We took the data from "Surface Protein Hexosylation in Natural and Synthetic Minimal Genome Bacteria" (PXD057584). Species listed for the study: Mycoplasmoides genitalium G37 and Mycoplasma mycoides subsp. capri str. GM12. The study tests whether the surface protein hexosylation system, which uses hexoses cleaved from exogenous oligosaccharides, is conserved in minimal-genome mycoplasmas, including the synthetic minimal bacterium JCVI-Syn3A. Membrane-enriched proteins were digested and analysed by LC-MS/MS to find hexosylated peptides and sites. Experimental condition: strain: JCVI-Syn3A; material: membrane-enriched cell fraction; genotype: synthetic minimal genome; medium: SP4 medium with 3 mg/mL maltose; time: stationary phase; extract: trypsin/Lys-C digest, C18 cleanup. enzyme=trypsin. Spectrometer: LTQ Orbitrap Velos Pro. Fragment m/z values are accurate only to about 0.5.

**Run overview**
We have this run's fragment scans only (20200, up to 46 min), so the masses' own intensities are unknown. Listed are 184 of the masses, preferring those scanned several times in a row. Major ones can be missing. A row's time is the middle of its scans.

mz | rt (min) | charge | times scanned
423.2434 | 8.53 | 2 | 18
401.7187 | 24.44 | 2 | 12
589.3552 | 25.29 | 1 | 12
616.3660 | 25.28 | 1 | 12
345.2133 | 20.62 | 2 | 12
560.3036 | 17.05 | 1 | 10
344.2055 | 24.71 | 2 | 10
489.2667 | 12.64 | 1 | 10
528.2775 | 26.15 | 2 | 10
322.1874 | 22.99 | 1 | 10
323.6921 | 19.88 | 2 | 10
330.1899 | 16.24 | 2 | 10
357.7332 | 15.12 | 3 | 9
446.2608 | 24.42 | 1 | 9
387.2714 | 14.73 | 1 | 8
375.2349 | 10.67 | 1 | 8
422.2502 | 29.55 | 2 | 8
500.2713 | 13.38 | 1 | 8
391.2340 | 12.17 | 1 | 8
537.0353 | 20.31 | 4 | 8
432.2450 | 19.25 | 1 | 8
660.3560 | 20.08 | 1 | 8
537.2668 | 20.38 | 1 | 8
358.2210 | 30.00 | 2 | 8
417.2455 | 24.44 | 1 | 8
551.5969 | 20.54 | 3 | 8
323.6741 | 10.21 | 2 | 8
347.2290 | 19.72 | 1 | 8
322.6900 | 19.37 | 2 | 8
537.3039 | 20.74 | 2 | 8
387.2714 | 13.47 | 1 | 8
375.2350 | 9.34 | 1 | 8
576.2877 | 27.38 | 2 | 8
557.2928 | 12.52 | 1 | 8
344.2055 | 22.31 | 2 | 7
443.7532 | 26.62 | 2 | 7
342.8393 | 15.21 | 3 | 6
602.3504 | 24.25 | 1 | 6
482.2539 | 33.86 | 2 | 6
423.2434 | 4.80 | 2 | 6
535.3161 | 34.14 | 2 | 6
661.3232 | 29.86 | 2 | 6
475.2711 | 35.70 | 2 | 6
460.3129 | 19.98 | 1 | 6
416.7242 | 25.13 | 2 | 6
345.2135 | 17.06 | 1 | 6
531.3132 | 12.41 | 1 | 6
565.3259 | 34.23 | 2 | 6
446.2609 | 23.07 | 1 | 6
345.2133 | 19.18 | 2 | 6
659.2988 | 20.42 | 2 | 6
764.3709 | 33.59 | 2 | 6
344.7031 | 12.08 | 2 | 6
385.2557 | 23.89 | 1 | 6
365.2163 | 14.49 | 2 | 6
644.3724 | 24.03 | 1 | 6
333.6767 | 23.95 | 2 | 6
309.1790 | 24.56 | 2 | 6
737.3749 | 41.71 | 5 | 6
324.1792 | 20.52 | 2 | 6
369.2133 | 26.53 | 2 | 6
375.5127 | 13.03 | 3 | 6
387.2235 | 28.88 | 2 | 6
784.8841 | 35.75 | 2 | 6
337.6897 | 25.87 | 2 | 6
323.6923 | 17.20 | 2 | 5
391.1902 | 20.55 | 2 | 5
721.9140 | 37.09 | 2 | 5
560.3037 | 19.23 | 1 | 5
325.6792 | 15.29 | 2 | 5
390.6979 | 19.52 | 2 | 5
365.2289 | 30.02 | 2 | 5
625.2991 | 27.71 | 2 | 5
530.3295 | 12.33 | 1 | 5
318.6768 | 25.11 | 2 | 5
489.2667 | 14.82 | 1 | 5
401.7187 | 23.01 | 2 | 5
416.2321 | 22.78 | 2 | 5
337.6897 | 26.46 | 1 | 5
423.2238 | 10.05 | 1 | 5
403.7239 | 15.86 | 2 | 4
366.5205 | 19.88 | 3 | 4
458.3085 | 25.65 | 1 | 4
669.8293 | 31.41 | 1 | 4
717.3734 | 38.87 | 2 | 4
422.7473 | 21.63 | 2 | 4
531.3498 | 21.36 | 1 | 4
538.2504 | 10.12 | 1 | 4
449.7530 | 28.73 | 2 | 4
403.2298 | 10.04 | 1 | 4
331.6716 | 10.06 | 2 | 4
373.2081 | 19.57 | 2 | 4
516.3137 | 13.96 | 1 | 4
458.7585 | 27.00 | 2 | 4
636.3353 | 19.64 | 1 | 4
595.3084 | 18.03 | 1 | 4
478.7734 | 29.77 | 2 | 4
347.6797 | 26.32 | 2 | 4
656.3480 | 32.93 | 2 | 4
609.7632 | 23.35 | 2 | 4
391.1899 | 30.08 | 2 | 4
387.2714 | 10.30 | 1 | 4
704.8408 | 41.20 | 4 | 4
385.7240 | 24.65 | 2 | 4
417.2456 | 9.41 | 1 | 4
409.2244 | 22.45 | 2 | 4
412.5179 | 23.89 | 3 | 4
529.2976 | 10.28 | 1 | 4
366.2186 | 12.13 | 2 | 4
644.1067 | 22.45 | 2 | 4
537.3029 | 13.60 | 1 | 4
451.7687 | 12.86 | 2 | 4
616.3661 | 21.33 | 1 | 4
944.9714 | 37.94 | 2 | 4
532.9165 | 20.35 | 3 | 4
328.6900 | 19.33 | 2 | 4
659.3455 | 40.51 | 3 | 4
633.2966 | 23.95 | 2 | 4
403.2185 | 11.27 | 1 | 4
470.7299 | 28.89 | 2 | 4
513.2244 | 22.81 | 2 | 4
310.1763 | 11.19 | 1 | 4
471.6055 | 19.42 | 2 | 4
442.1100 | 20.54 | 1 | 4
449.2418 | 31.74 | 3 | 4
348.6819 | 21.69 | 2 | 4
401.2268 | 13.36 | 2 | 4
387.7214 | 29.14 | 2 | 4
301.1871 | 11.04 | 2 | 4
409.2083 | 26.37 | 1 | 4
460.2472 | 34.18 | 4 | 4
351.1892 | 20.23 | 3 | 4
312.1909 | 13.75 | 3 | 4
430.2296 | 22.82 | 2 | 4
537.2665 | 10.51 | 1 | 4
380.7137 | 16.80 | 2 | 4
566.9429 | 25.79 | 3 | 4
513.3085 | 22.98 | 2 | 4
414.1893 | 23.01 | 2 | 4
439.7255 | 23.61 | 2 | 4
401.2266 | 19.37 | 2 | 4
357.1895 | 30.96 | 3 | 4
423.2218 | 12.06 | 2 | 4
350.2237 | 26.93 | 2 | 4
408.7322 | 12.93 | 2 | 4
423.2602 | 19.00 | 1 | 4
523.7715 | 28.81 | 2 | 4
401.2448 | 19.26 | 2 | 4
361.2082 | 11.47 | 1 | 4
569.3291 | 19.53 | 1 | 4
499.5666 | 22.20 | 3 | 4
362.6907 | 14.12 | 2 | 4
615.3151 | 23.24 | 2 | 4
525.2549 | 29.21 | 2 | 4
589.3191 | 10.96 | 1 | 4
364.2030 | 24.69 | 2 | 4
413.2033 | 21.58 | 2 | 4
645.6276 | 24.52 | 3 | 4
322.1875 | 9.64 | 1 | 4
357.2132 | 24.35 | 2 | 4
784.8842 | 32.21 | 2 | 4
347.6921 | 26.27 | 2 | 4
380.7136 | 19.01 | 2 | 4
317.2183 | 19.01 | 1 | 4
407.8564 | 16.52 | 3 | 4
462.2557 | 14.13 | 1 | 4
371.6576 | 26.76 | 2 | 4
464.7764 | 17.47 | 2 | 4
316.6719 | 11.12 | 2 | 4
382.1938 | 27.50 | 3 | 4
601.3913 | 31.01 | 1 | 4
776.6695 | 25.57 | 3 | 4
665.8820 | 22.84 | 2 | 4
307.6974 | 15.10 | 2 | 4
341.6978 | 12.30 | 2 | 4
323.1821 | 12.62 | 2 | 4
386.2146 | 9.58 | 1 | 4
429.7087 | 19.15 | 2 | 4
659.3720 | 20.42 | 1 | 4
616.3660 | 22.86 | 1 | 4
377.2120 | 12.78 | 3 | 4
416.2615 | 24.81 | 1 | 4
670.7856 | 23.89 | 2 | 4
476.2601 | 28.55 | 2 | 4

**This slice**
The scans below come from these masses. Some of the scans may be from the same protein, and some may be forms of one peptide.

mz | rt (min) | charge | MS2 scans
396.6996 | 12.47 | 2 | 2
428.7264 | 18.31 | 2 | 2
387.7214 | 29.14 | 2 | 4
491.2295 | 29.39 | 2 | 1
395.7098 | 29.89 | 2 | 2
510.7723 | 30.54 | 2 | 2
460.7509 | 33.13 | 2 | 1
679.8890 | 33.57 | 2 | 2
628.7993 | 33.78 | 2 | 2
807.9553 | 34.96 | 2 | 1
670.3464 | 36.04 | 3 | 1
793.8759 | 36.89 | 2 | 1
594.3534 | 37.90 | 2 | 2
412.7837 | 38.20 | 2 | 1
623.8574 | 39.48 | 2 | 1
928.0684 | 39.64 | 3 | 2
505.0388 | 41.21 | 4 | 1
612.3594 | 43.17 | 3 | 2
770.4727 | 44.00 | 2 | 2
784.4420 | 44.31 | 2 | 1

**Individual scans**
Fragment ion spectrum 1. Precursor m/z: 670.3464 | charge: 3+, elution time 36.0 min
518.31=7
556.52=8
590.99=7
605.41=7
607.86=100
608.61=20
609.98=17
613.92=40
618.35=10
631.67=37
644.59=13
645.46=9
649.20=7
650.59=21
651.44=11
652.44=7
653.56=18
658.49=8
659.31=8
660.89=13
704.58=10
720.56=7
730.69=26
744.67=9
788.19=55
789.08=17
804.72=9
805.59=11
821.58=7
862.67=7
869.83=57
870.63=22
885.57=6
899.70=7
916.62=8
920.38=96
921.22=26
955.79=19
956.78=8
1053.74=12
Annotated peaks:
- 605.41: y5
- 704.58: y6 +V
- 862.67: y8 +SA
- 609.98: y11 2+ +PQM
- 730.69: y13 2+ +LK
- 788.19: y14 2+ +D
- 869.83: y15 2+ +Y
- 920.38: y16 2+ +T
- 613.92: y16 3+
- 955.79: y17 2+ +A
- 653.56: b12 2+
Peptide call: VATYDLKPQMSAVEITDK
Reliability: 99%
Source protein: 2,3-bisphosphoglycerate-independent phosphoglycerate mutase (gpmI, Q6MSF0, Mycoplasma mycoides)

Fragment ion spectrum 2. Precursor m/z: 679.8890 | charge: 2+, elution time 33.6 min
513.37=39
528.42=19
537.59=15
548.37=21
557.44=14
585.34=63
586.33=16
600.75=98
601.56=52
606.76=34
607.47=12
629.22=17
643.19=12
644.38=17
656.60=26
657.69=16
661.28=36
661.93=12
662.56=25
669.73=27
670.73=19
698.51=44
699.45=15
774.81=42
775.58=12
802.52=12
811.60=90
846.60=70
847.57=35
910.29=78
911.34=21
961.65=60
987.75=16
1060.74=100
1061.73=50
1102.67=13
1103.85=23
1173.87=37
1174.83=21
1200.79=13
Annotated peaks:
- 557.44: y5
- 846.60: y8 +GTM
- 961.65: y9 +D
- 1060.74: y10 +V
- 1173.87: y11 +I
- 513.37: b4
- 802.52: b7 +GTM
- 847.57: y8 13C
- 1061.73: y10 13C
- 1174.83: y11 13C
Peptide call: (+57.02)-KIVDGTMPVTIK
Reliability: 75%
Also possible: K(+57.02)IVDGTMPVTIK (15%)
The fragments leave the site open.
Source protein: Large ribosomal subunit protein bL12 (rplL, Q6MRX7, Mycoplasma mycoides)

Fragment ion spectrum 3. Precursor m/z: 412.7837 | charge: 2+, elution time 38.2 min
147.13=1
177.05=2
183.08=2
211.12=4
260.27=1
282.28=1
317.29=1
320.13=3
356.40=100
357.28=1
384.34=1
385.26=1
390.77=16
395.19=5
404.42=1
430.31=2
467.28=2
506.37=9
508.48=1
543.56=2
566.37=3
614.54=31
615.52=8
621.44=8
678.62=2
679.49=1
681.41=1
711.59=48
Annotated peaks:
- 430.31: y4
- 543.56: y5 +I
- 614.54: y6 +A
- 711.59: y7 +P
- 356.40: y7 2+
- 211.12: b2 +IP
- 395.19: b4 +AI
- 615.52: y6 13C
Peptide call: IPAILGLK
Reliability: 99%
Source protein: Phosphoenolpyruvate-protein phosphotransferase (ptsI, A0AAE2EHF9, Mycoplasma mycoides)

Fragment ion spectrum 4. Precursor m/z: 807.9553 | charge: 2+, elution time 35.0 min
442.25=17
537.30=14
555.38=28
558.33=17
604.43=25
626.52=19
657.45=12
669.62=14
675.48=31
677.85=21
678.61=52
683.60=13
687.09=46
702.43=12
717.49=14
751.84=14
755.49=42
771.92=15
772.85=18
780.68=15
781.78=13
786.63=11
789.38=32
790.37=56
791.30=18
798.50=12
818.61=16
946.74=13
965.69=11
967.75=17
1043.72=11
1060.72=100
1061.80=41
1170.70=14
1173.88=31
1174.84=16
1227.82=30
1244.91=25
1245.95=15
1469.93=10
Annotated peaks:
- 604.43: y5
- 717.49: y6 +I
- 818.61: y7 +T
- 946.74: y8 +Q
- 1060.72: y9 +N
- 1173.88: y10 +I
- 1244.91: y11 +A
- 687.09: y12 2+ +Q
- 751.84: y13 2+ +E
- 442.25: b4
- 555.38: b5 +I
- 669.62: b6 +N
- 1227.82: b11
- 1043.72: y9-NH3
- 537.30: b5-H2O
- 1061.80: y9 13C
- 1174.84: y10 13C
- 1245.95: y11 13C
Peptide call: LEQAINQTITDLKK
Reliability: 99%
Source protein: Phosphoenolpyruvate-protein phosphotransferase (ptsI, A0AAE2EHF9, Mycoplasma mycoides)

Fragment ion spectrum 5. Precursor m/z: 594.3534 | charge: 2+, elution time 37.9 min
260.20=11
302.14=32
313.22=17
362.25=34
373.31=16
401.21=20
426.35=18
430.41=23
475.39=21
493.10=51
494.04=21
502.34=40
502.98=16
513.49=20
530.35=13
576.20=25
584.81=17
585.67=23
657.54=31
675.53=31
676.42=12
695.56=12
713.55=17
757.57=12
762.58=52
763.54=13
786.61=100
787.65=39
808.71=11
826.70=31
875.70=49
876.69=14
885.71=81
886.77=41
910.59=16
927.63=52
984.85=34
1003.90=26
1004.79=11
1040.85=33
Annotated peaks:
- 362.25: y3 +TNK
- 475.39: y4 +L
- 675.53: y6 +SI
- 762.58: y7 +S
- 875.70: y8 +I
- 1003.90: y9 +Q
- 502.34: y9 2+
- 313.22: b3 +AIQ
- 426.35: b4 +I
- 513.49: b5 +S
- 713.55: b7 +SI
- 826.70: b8 +L
- 927.63: b9 +T
- 695.56: b7-H2O
- 808.71: b8-H2O
- 910.59: b9-NH3
- 585.67: parent-H2O 2+
- 676.42: y6 13C
- 763.54: y7 13C
- 876.69: y8 13C
- 1004.79: y9 13C
Peptide call: AIQISSILTNK
Reliability: 99%
Source protein: 2,3-bisphosphoglycerate-independent phosphoglycerate mutase (gpmI, Q6MSF0, Mycoplasma mycoides)

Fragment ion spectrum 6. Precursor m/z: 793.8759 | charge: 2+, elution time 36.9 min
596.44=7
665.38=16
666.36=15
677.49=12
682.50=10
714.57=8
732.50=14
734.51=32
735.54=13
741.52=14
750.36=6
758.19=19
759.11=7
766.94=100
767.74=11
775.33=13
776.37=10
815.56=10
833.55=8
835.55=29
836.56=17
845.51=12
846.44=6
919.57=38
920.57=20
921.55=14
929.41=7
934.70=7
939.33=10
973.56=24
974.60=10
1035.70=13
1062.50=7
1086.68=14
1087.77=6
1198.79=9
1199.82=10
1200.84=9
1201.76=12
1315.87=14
Annotated peaks:
- 682.50: y6
- 845.51: y7 +Y
- 973.56: y8 +Q
- 1086.68: y9 +I
- 1199.82: y10 +L
- 665.38: y6-NH3
- 596.44: b6-H2O
- 714.57: a7
- 846.44: y7 13C
- 1087.77: y9 13C
- 1200.84: y10 13C
Peptide call: GTNDLIQYSFASDR
Reliability: 90%
Source protein: Phosphoenolpyruvate-protein phosphotransferase (ptsI, A0AAE2EHF9, Mycoplasma mycoides)

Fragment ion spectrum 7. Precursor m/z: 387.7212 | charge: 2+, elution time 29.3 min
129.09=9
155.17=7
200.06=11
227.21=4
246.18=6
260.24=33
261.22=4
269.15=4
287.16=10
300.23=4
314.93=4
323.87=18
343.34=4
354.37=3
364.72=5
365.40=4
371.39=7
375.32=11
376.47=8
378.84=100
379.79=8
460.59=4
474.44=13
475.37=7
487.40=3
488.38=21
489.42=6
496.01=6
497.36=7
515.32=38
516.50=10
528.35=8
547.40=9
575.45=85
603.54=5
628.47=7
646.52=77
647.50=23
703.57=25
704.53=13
Annotated peaks:
- 260.24: y2 +LK
- 375.32: y3 +D
- 488.38: y4 +I
- 575.45: y5 +S
- 646.52: y6 +A
- 323.87: y6 2+
- 703.57: y7 +G
- 129.09: b2 +AG
- 200.06: b3 +A
- 287.16: b4 +S
- 515.32: b6 +ID
- 269.15: b4-H2O
- 497.36: b6-H2O
- 487.40: a6
- 378.84: parent-H2O 2+
- 489.42: y4 13C
- 516.50: b6 13C
- 647.50: y6 13C
- 704.53: y7 13C
Peptide call: AGASIDLK
Reliability: 99%
Source protein: Large ribosomal subunit protein bL12 (rplL, Q6MRX7, Mycoplasma mycoides)

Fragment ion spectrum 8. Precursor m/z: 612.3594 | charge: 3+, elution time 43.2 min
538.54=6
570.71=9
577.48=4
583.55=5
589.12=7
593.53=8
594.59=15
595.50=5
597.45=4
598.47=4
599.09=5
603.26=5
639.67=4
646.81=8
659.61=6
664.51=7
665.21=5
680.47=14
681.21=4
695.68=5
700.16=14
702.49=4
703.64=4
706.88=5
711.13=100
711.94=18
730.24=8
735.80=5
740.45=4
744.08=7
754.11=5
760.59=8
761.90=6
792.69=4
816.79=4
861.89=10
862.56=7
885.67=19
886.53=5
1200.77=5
Annotated peaks: nothing assigned
Peptide call: not identified

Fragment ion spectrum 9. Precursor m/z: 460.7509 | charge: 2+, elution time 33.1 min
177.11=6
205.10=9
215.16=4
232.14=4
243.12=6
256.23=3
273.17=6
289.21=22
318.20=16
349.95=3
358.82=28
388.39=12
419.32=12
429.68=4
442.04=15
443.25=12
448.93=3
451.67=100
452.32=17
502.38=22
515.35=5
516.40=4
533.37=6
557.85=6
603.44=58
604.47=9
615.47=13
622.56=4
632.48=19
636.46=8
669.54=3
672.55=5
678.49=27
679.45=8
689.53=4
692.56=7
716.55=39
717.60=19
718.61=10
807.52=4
Annotated peaks:
- 232.14: y2 +GR
- 289.21: y3 +G
- 388.39: y4 +V
- 502.38: y5 +N
- 603.44: y6 +T
- 716.55: y7 +L
- 358.82: y7 2+
- 205.10: b2 +GF
- 318.20: b3 +L
- 419.32: b4 +T
- 533.37: b5 +N
- 632.48: b6 +V
- 689.53: b7 +G
- 215.16: y2-NH3
- 515.35: b5-H2O
- 615.47: b6-NH3
- 672.55: b7-NH3
- 177.11: a2
- 451.67: parent-H2O 2+
- 604.47: y6 13C
- 717.60: y7 13C
Peptide call: GFLTNVGGR
Reliability: 99%
Source protein: Phosphoenolpyruvate-protein phosphotransferase (ptsI, A0AAE2EHF9, Mycoplasma mycoides)

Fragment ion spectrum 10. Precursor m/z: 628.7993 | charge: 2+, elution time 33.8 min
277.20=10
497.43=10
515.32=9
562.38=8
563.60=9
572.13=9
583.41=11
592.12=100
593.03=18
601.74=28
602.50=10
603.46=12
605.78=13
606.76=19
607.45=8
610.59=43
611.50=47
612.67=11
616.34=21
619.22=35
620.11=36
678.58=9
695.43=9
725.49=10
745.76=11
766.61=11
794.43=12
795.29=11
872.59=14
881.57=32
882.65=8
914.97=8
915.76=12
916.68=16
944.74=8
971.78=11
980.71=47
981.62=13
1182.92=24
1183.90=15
Annotated peaks:
- 603.46: y5
- 766.61: y6 +Y
- 881.57: y7 +D
- 980.71: y8 +V
- 277.20: b2 +FE
- 620.11: parent-H2O 2+
- 981.62: y8 13C
Peptide call: FEVDYNNISR
Reliability: 99%
Source protein: Prolipoprotein (TS59_0850, A0AAE2EIC8, Mycoplasma mycoides)

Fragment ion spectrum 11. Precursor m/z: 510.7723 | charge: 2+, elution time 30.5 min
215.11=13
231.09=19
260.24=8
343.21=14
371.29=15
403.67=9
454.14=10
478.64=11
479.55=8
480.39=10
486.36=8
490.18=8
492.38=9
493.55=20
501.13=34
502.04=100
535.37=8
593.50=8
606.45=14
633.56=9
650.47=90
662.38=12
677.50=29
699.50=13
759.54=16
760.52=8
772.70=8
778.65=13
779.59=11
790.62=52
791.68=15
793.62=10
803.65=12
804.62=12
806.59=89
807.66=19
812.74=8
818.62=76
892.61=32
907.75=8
Annotated peaks:
- 480.39: y4
- 593.50: y5 +L
- 650.47: y6 +G
- 806.59: y8 +GV
- 907.75: y9 +T
- 215.11: b2 +LT
- 371.29: b4 +GV
- 803.65: b8
- 502.04: parent-H2O 2+
- 807.66: y8 13C
Peptide call: LTGVGLM(+15.99)DAK
Reliability: 99%
Source protein: Large ribosomal subunit protein bL12 (rplL, Q6MRX7, Mycoplasma mycoides)

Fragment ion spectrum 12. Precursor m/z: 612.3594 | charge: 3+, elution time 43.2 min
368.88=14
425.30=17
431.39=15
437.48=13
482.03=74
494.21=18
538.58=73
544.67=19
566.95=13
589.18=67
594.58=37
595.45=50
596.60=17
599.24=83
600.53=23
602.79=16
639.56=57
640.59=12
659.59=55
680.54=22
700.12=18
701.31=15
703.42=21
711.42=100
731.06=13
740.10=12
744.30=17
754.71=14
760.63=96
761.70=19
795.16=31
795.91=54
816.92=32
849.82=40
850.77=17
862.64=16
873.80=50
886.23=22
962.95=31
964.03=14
Annotated peaks: nothing assigned
Peptide call: no reliable match

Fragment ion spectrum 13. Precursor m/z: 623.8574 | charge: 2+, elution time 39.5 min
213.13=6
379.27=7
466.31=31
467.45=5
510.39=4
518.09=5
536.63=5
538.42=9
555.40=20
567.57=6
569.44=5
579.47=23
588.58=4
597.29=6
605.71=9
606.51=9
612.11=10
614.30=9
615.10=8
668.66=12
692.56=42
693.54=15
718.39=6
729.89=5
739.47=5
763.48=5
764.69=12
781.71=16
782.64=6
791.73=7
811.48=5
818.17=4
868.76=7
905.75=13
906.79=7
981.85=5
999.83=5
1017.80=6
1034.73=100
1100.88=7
Annotated peaks:
- 379.27: y3 +MTK
- 466.31: y4 +S
- 579.47: y5 +L
- 692.56: y6 +I
- 791.73: y7 +V
- 905.75: y8 +N
- 1034.73: y9 +E
- 518.09: y9 2+
- 567.57: y10 2+ +V
- 555.40: b5
- 668.66: b6 +I
- 781.71: b7 +L
- 868.76: b8 +S
- 999.83: b9 +M
- 1100.88: b10 +T
- 1017.80: y9-NH3
- 538.42: b5-NH3
- 764.69: b7-NH3
- 981.85: b9-H2O
- 467.45: y4 13C
- 693.54: y6 13C
- 782.64: b7 13C
- 906.79: y8 13C
Peptide call: LVENVILSMTK
Reliability: 99%
Source protein: 30S ribosomal protein S20 (TS59_0501, A0AAE2EIZ1, Mycoplasma mycoides)

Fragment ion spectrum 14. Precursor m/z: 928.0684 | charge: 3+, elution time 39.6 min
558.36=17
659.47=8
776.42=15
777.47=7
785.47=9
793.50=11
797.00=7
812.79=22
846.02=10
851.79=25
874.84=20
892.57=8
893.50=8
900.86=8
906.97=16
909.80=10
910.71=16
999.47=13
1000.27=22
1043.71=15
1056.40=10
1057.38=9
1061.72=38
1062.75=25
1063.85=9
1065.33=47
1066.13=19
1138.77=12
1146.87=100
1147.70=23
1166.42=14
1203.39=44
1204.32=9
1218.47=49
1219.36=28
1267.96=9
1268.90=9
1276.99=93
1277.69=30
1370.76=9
Annotated peaks:
- 1043.71: y8
- 1370.76: y11 +PTE
- 1065.33: y17 2+
- 1146.87: y18 2+ +Y
- 1203.39: y19 2+ +L
- 1276.99: y20 2+ +F
- 785.47: y6 or b6
- 999.47: y16 2+ or b16 2+
Peptide call: TEFLYMNNDHFPTEEEQFEAYK
Reliability: 90%
Source protein: Phosphoenolpyruvate-protein phosphotransferase (ptsI, A0AAE2EHF9, Mycoplasma mycoides)

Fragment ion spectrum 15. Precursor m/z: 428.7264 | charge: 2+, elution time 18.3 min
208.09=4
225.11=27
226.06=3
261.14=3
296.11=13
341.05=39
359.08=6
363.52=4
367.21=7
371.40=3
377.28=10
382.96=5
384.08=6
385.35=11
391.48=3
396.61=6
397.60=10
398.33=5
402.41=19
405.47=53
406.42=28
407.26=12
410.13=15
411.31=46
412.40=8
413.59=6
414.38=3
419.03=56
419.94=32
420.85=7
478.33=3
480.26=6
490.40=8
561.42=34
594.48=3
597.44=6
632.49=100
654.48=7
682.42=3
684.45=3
Annotated peaks:
- 377.28: y3 +MAR
- 490.40: y4 +I
- 561.42: y5 +A
- 632.49: y6 +A
- 385.35: y7 2+ +H
- 225.11: b2 +SH
- 296.11: b3 +A
- 367.21: b4 +A
- 480.26: b5 +I
- 682.42: b7 +MA
Peptide call: SHAAIMAR
Reliability: 99%
Source protein: Phosphoenolpyruvate-protein phosphotransferase (ptsI, A0AAE2EHF9, Mycoplasma mycoides)

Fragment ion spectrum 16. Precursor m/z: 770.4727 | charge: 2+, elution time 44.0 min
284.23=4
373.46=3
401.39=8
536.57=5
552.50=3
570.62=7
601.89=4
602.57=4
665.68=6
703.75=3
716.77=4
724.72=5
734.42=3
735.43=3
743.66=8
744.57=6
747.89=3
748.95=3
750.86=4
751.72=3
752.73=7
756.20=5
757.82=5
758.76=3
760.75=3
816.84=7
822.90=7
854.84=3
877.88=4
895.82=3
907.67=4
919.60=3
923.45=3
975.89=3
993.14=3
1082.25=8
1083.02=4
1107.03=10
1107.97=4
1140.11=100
Annotated peaks: nothing assigned
Peptide call: none found

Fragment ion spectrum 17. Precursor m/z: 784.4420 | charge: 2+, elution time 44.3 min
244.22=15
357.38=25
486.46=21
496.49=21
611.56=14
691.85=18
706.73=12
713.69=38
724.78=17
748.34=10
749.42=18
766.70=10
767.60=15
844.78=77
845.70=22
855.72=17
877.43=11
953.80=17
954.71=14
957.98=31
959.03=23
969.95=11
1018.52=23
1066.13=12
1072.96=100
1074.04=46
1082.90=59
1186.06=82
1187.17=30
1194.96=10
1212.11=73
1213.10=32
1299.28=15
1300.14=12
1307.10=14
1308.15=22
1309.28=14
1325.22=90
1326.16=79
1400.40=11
Annotated peaks:
- 244.22: y2 +PK
- 357.38: y3 +I
- 486.46: y4 +E
- 713.69: y6 +NI
- 844.78: y7 +M
- 957.98: y8 +L
- 1072.96: y9 +D
- 1186.06: y10 +L
- 749.42: y13 2+ +PTI
- 496.49: b5
- 611.56: b6 +D
- 724.78: b7 +L
- 855.72: b8 +M
- 969.95: b9 +N
- 1082.90: b10 +I
- 1212.11: b11 +E
- 1325.22: b12 +I
- 691.85: y12-H2O 2+
- 706.73: b7-H2O
- 1194.96: b11-NH3
- 1307.10: b12-H2O
- 845.70: y7 13C
- 959.03: y8 13C
- 1074.04: y9 13C
- 1187.17: y10 13C
- 1213.10: b11 13C
- 1326.16: b12 13C
Peptide call: APTILDLMNIEIPK
Reliability: 99%
Source protein: 2,3-bisphosphoglycerate-independent phosphoglycerate mutase (gpmI, Q6MSF0, Mycoplasma mycoides)

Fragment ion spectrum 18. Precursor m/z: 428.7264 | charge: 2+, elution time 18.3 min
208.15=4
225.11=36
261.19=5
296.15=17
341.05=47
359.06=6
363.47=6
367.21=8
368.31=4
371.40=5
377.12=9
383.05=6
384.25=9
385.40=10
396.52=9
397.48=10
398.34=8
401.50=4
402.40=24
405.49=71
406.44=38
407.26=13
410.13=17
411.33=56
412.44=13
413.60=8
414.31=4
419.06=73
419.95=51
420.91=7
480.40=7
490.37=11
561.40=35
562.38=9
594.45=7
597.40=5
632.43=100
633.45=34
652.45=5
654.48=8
Same precursor as scan 15 and at about the same time. The peaks in common include scan 15's b3, b4, b5, y3, y4, y5, y6 and y7 2+.
Annotated peaks:
- 377.12: y3 +MAR
- 490.37: y4 +I
- 561.40: y5 +A
- 632.43: y6 +A
- 385.40: y7 2+ +H
- 225.11: b2 +SH
- 296.15: b3 +A
- 367.21: b4 +A
- 480.40: b5 +I
- 208.15: b2-NH3
- 654.48: a7
- 562.38: y5 13C
- 633.45: y6 13C
Peptide call: SHAAIMAR
Reliability: 99%
Source protein: Phosphoenolpyruvate-protein phosphotransferase (ptsI, A0AAE2EHF9, Mycoplasma mycoides)

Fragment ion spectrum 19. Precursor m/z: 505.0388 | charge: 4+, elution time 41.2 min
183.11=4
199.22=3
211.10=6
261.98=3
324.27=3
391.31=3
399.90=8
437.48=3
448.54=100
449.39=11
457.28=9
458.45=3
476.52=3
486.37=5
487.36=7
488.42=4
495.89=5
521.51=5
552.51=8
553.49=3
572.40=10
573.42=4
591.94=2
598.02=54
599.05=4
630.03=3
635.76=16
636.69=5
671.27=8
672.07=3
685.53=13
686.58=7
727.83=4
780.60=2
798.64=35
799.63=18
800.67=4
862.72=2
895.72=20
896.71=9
Annotated peaks:
- 521.51: y9 2+
- 895.72: y16 2+
- 598.02: y16 3+
- 635.76: y17 3+ +I
- 199.22: a2
Peptide call: IISHILGLEIHDLSTIDK
Reliability: 90%
Source protein: Phosphoenolpyruvate-protein phosphotransferase (ptsI, A0AAE2EHF9, Mycoplasma mycoides)

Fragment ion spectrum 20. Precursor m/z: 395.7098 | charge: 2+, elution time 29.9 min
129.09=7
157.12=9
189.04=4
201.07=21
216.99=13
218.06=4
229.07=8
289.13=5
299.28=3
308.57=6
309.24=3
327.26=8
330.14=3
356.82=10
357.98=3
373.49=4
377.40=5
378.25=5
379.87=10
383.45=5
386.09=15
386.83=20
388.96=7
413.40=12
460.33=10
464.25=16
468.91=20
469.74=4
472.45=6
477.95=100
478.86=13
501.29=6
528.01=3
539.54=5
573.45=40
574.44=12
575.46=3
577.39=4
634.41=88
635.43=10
Annotated peaks:
- 464.25: y4
- 577.39: y5 +L
- 634.41: y6 +G
- 157.12: b2 +GV
- 327.26: b4 +GL
- 573.45: b6 +MD
- 309.24: b4-H2O
- 299.28: a4
- 386.83: parent-H2O 2+
- 574.44: b6 13C
- 635.43: y6 13C
Peptide call: GVGLMDAK
Reliability: 95%
Source protein: Large ribosomal subunit protein bL12 (rplL, Q6MRX7, Mycoplasma mycoides)

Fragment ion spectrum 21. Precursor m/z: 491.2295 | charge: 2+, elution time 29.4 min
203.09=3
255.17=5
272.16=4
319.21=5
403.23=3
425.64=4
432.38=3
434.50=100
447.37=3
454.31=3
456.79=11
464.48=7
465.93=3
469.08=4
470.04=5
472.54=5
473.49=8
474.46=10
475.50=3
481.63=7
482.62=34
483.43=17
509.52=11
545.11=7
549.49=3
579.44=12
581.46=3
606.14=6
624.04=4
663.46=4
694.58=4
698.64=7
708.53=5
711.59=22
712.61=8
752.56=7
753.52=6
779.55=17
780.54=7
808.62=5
Annotated peaks:
- 319.21: y3 +GDK
- 432.38: y4 +I
- 579.44: y5 +F
- 708.53: y6 +E
- 779.55: y7 +A
- 203.09: b2 +SD
- 403.23: b4 +AE
- 663.46: b6 +FI
- 482.62: parent-H2O 2+
- 780.54: y7 13C
Peptide call: SDAEFIGDK
Reliability: 99%
Source protein: 2,3-bisphosphoglycerate-independent phosphoglycerate mutase (gpmI, Q6MSF0, Mycoplasma mycoides)

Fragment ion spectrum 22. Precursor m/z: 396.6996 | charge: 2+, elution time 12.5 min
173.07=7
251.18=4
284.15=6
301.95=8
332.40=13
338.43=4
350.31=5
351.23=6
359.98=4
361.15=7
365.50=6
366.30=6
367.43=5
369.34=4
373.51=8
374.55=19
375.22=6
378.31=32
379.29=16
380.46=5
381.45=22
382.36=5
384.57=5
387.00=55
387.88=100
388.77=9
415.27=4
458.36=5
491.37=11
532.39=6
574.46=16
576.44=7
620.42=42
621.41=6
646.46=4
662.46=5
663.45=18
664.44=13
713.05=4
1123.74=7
Annotated peaks:
- 378.31: y3 +AC(+57.02)K
- 491.37: y4 +I
- 620.42: y5 +E
- 173.07: b2 +AT
- 415.27: b4 +EI
- 646.46: b6 +AC(+57.02)
- 284.15: b3-H2O
- 458.36: a5
- 387.88: parent-H2O 2+
- 621.41: y5 13C
Peptide call: ATEIAC(+57.02)K
Reliability: 99%
Source protein: 2,3-bisphosphoglycerate-independent phosphoglycerate mutase (gpmI, Q6MSF0, Mycoplasma mycoides)

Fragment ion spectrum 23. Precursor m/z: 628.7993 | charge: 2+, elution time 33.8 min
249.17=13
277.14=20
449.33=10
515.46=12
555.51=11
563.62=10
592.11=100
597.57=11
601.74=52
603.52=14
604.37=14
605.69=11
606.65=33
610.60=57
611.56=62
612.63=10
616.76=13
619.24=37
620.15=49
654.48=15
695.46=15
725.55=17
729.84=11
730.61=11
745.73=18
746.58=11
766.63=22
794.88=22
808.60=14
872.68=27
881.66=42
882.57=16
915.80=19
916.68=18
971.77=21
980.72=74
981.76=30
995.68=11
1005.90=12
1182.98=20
Same precursor as scan 10 and at about the same time. The peaks in common include that scan's b2, y5, y6, y7 and y8.
Annotated peaks:
- 603.52: y5
- 766.63: y6 +Y
- 881.66: y7 +D
- 980.72: y8 +V
- 555.51: y9 2+ +E
- 277.14: b2 +FE
- 654.48: b5 +VDY
- 995.68: b8 +NNI
- 249.17: a2
- 620.15: parent-H2O 2+
- 981.76: y8 13C
Peptide call: FEVDYNNISR
Reliability: 99%
Source protein: Prolipoprotein (TS59_0850, A0AAE2EIC8, Mycoplasma mycoides)

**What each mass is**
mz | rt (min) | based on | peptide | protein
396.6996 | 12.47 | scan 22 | ATEIAC(+57.02)K | gpmI
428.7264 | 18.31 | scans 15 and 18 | SHAAIMAR | ptsI
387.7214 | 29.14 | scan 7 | AGASIDLK | rplL
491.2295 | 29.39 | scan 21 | SDAEFIGDK | gpmI
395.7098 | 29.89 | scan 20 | GVGLMDAK | rplL
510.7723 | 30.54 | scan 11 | LTGVGLM(+15.99)DAK | rplL
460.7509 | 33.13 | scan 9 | GFLTNVGGR | ptsI
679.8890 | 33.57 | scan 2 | (+57.02)-KIVDGTMPVTIK (site uncertain) | rplL
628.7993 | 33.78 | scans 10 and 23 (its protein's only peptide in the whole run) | FEVDYNNISR | Prolipoprotein (A0AAE2EIC8) (rests on one peptide)
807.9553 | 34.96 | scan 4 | LEQAINQTITDLKK | ptsI
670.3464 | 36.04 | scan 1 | VATYDLKPQMSAVEITDK | gpmI
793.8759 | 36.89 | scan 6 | GTNDLIQYSFASDR | ptsI
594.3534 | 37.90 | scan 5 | AIQISSILTNK | gpmI
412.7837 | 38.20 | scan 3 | IPAILGLK | ptsI
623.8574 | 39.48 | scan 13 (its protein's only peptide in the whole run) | LVENVILSMTK | 30S ribosomal protein S20 (A0AAE2EIZ1) (rests on one peptide)
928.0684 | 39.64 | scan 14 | TEFLYMNNDHFPTEEEQFEAYK | ptsI
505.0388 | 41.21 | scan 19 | IISHILGLEIHDLSTIDK | ptsI
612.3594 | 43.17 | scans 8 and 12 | unknown | -
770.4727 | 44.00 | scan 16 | unknown | -
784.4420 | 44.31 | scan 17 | APTILDLMNIEIPK | gpmI

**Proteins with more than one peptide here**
- Scans 1, 5, 17, 21 and 22: 5 peptides of 2,3-bisphosphoglycerate-independent phosphoglycerate mutase (gpmI, Q6MSF0, Mycoplasma mycoides). These scans cover residues 265-275, 286-294, 382-399, 430-436 and 507-520 of its 531 residues.
- Scans 2, 7, 11 and 20: 4 peptides of Large ribosomal subunit protein bL12 (rplL, Q6MRX7, Mycoplasma mycoides). These scans cover residues 76-97 and 115-122 of its 122 residues.
- Scans 3, 4, 6, 9, 14, 15, 18 and 19: 7 peptides of Phosphoenolpyruvate-protein phosphotransferase (ptsI, A0AAE2EHF9, Mycoplasma mycoides). These scans cover residues 44-57, 138-155, 179-187, 189-196, 200-207, 298-319 and 452-465 of its 573 residues.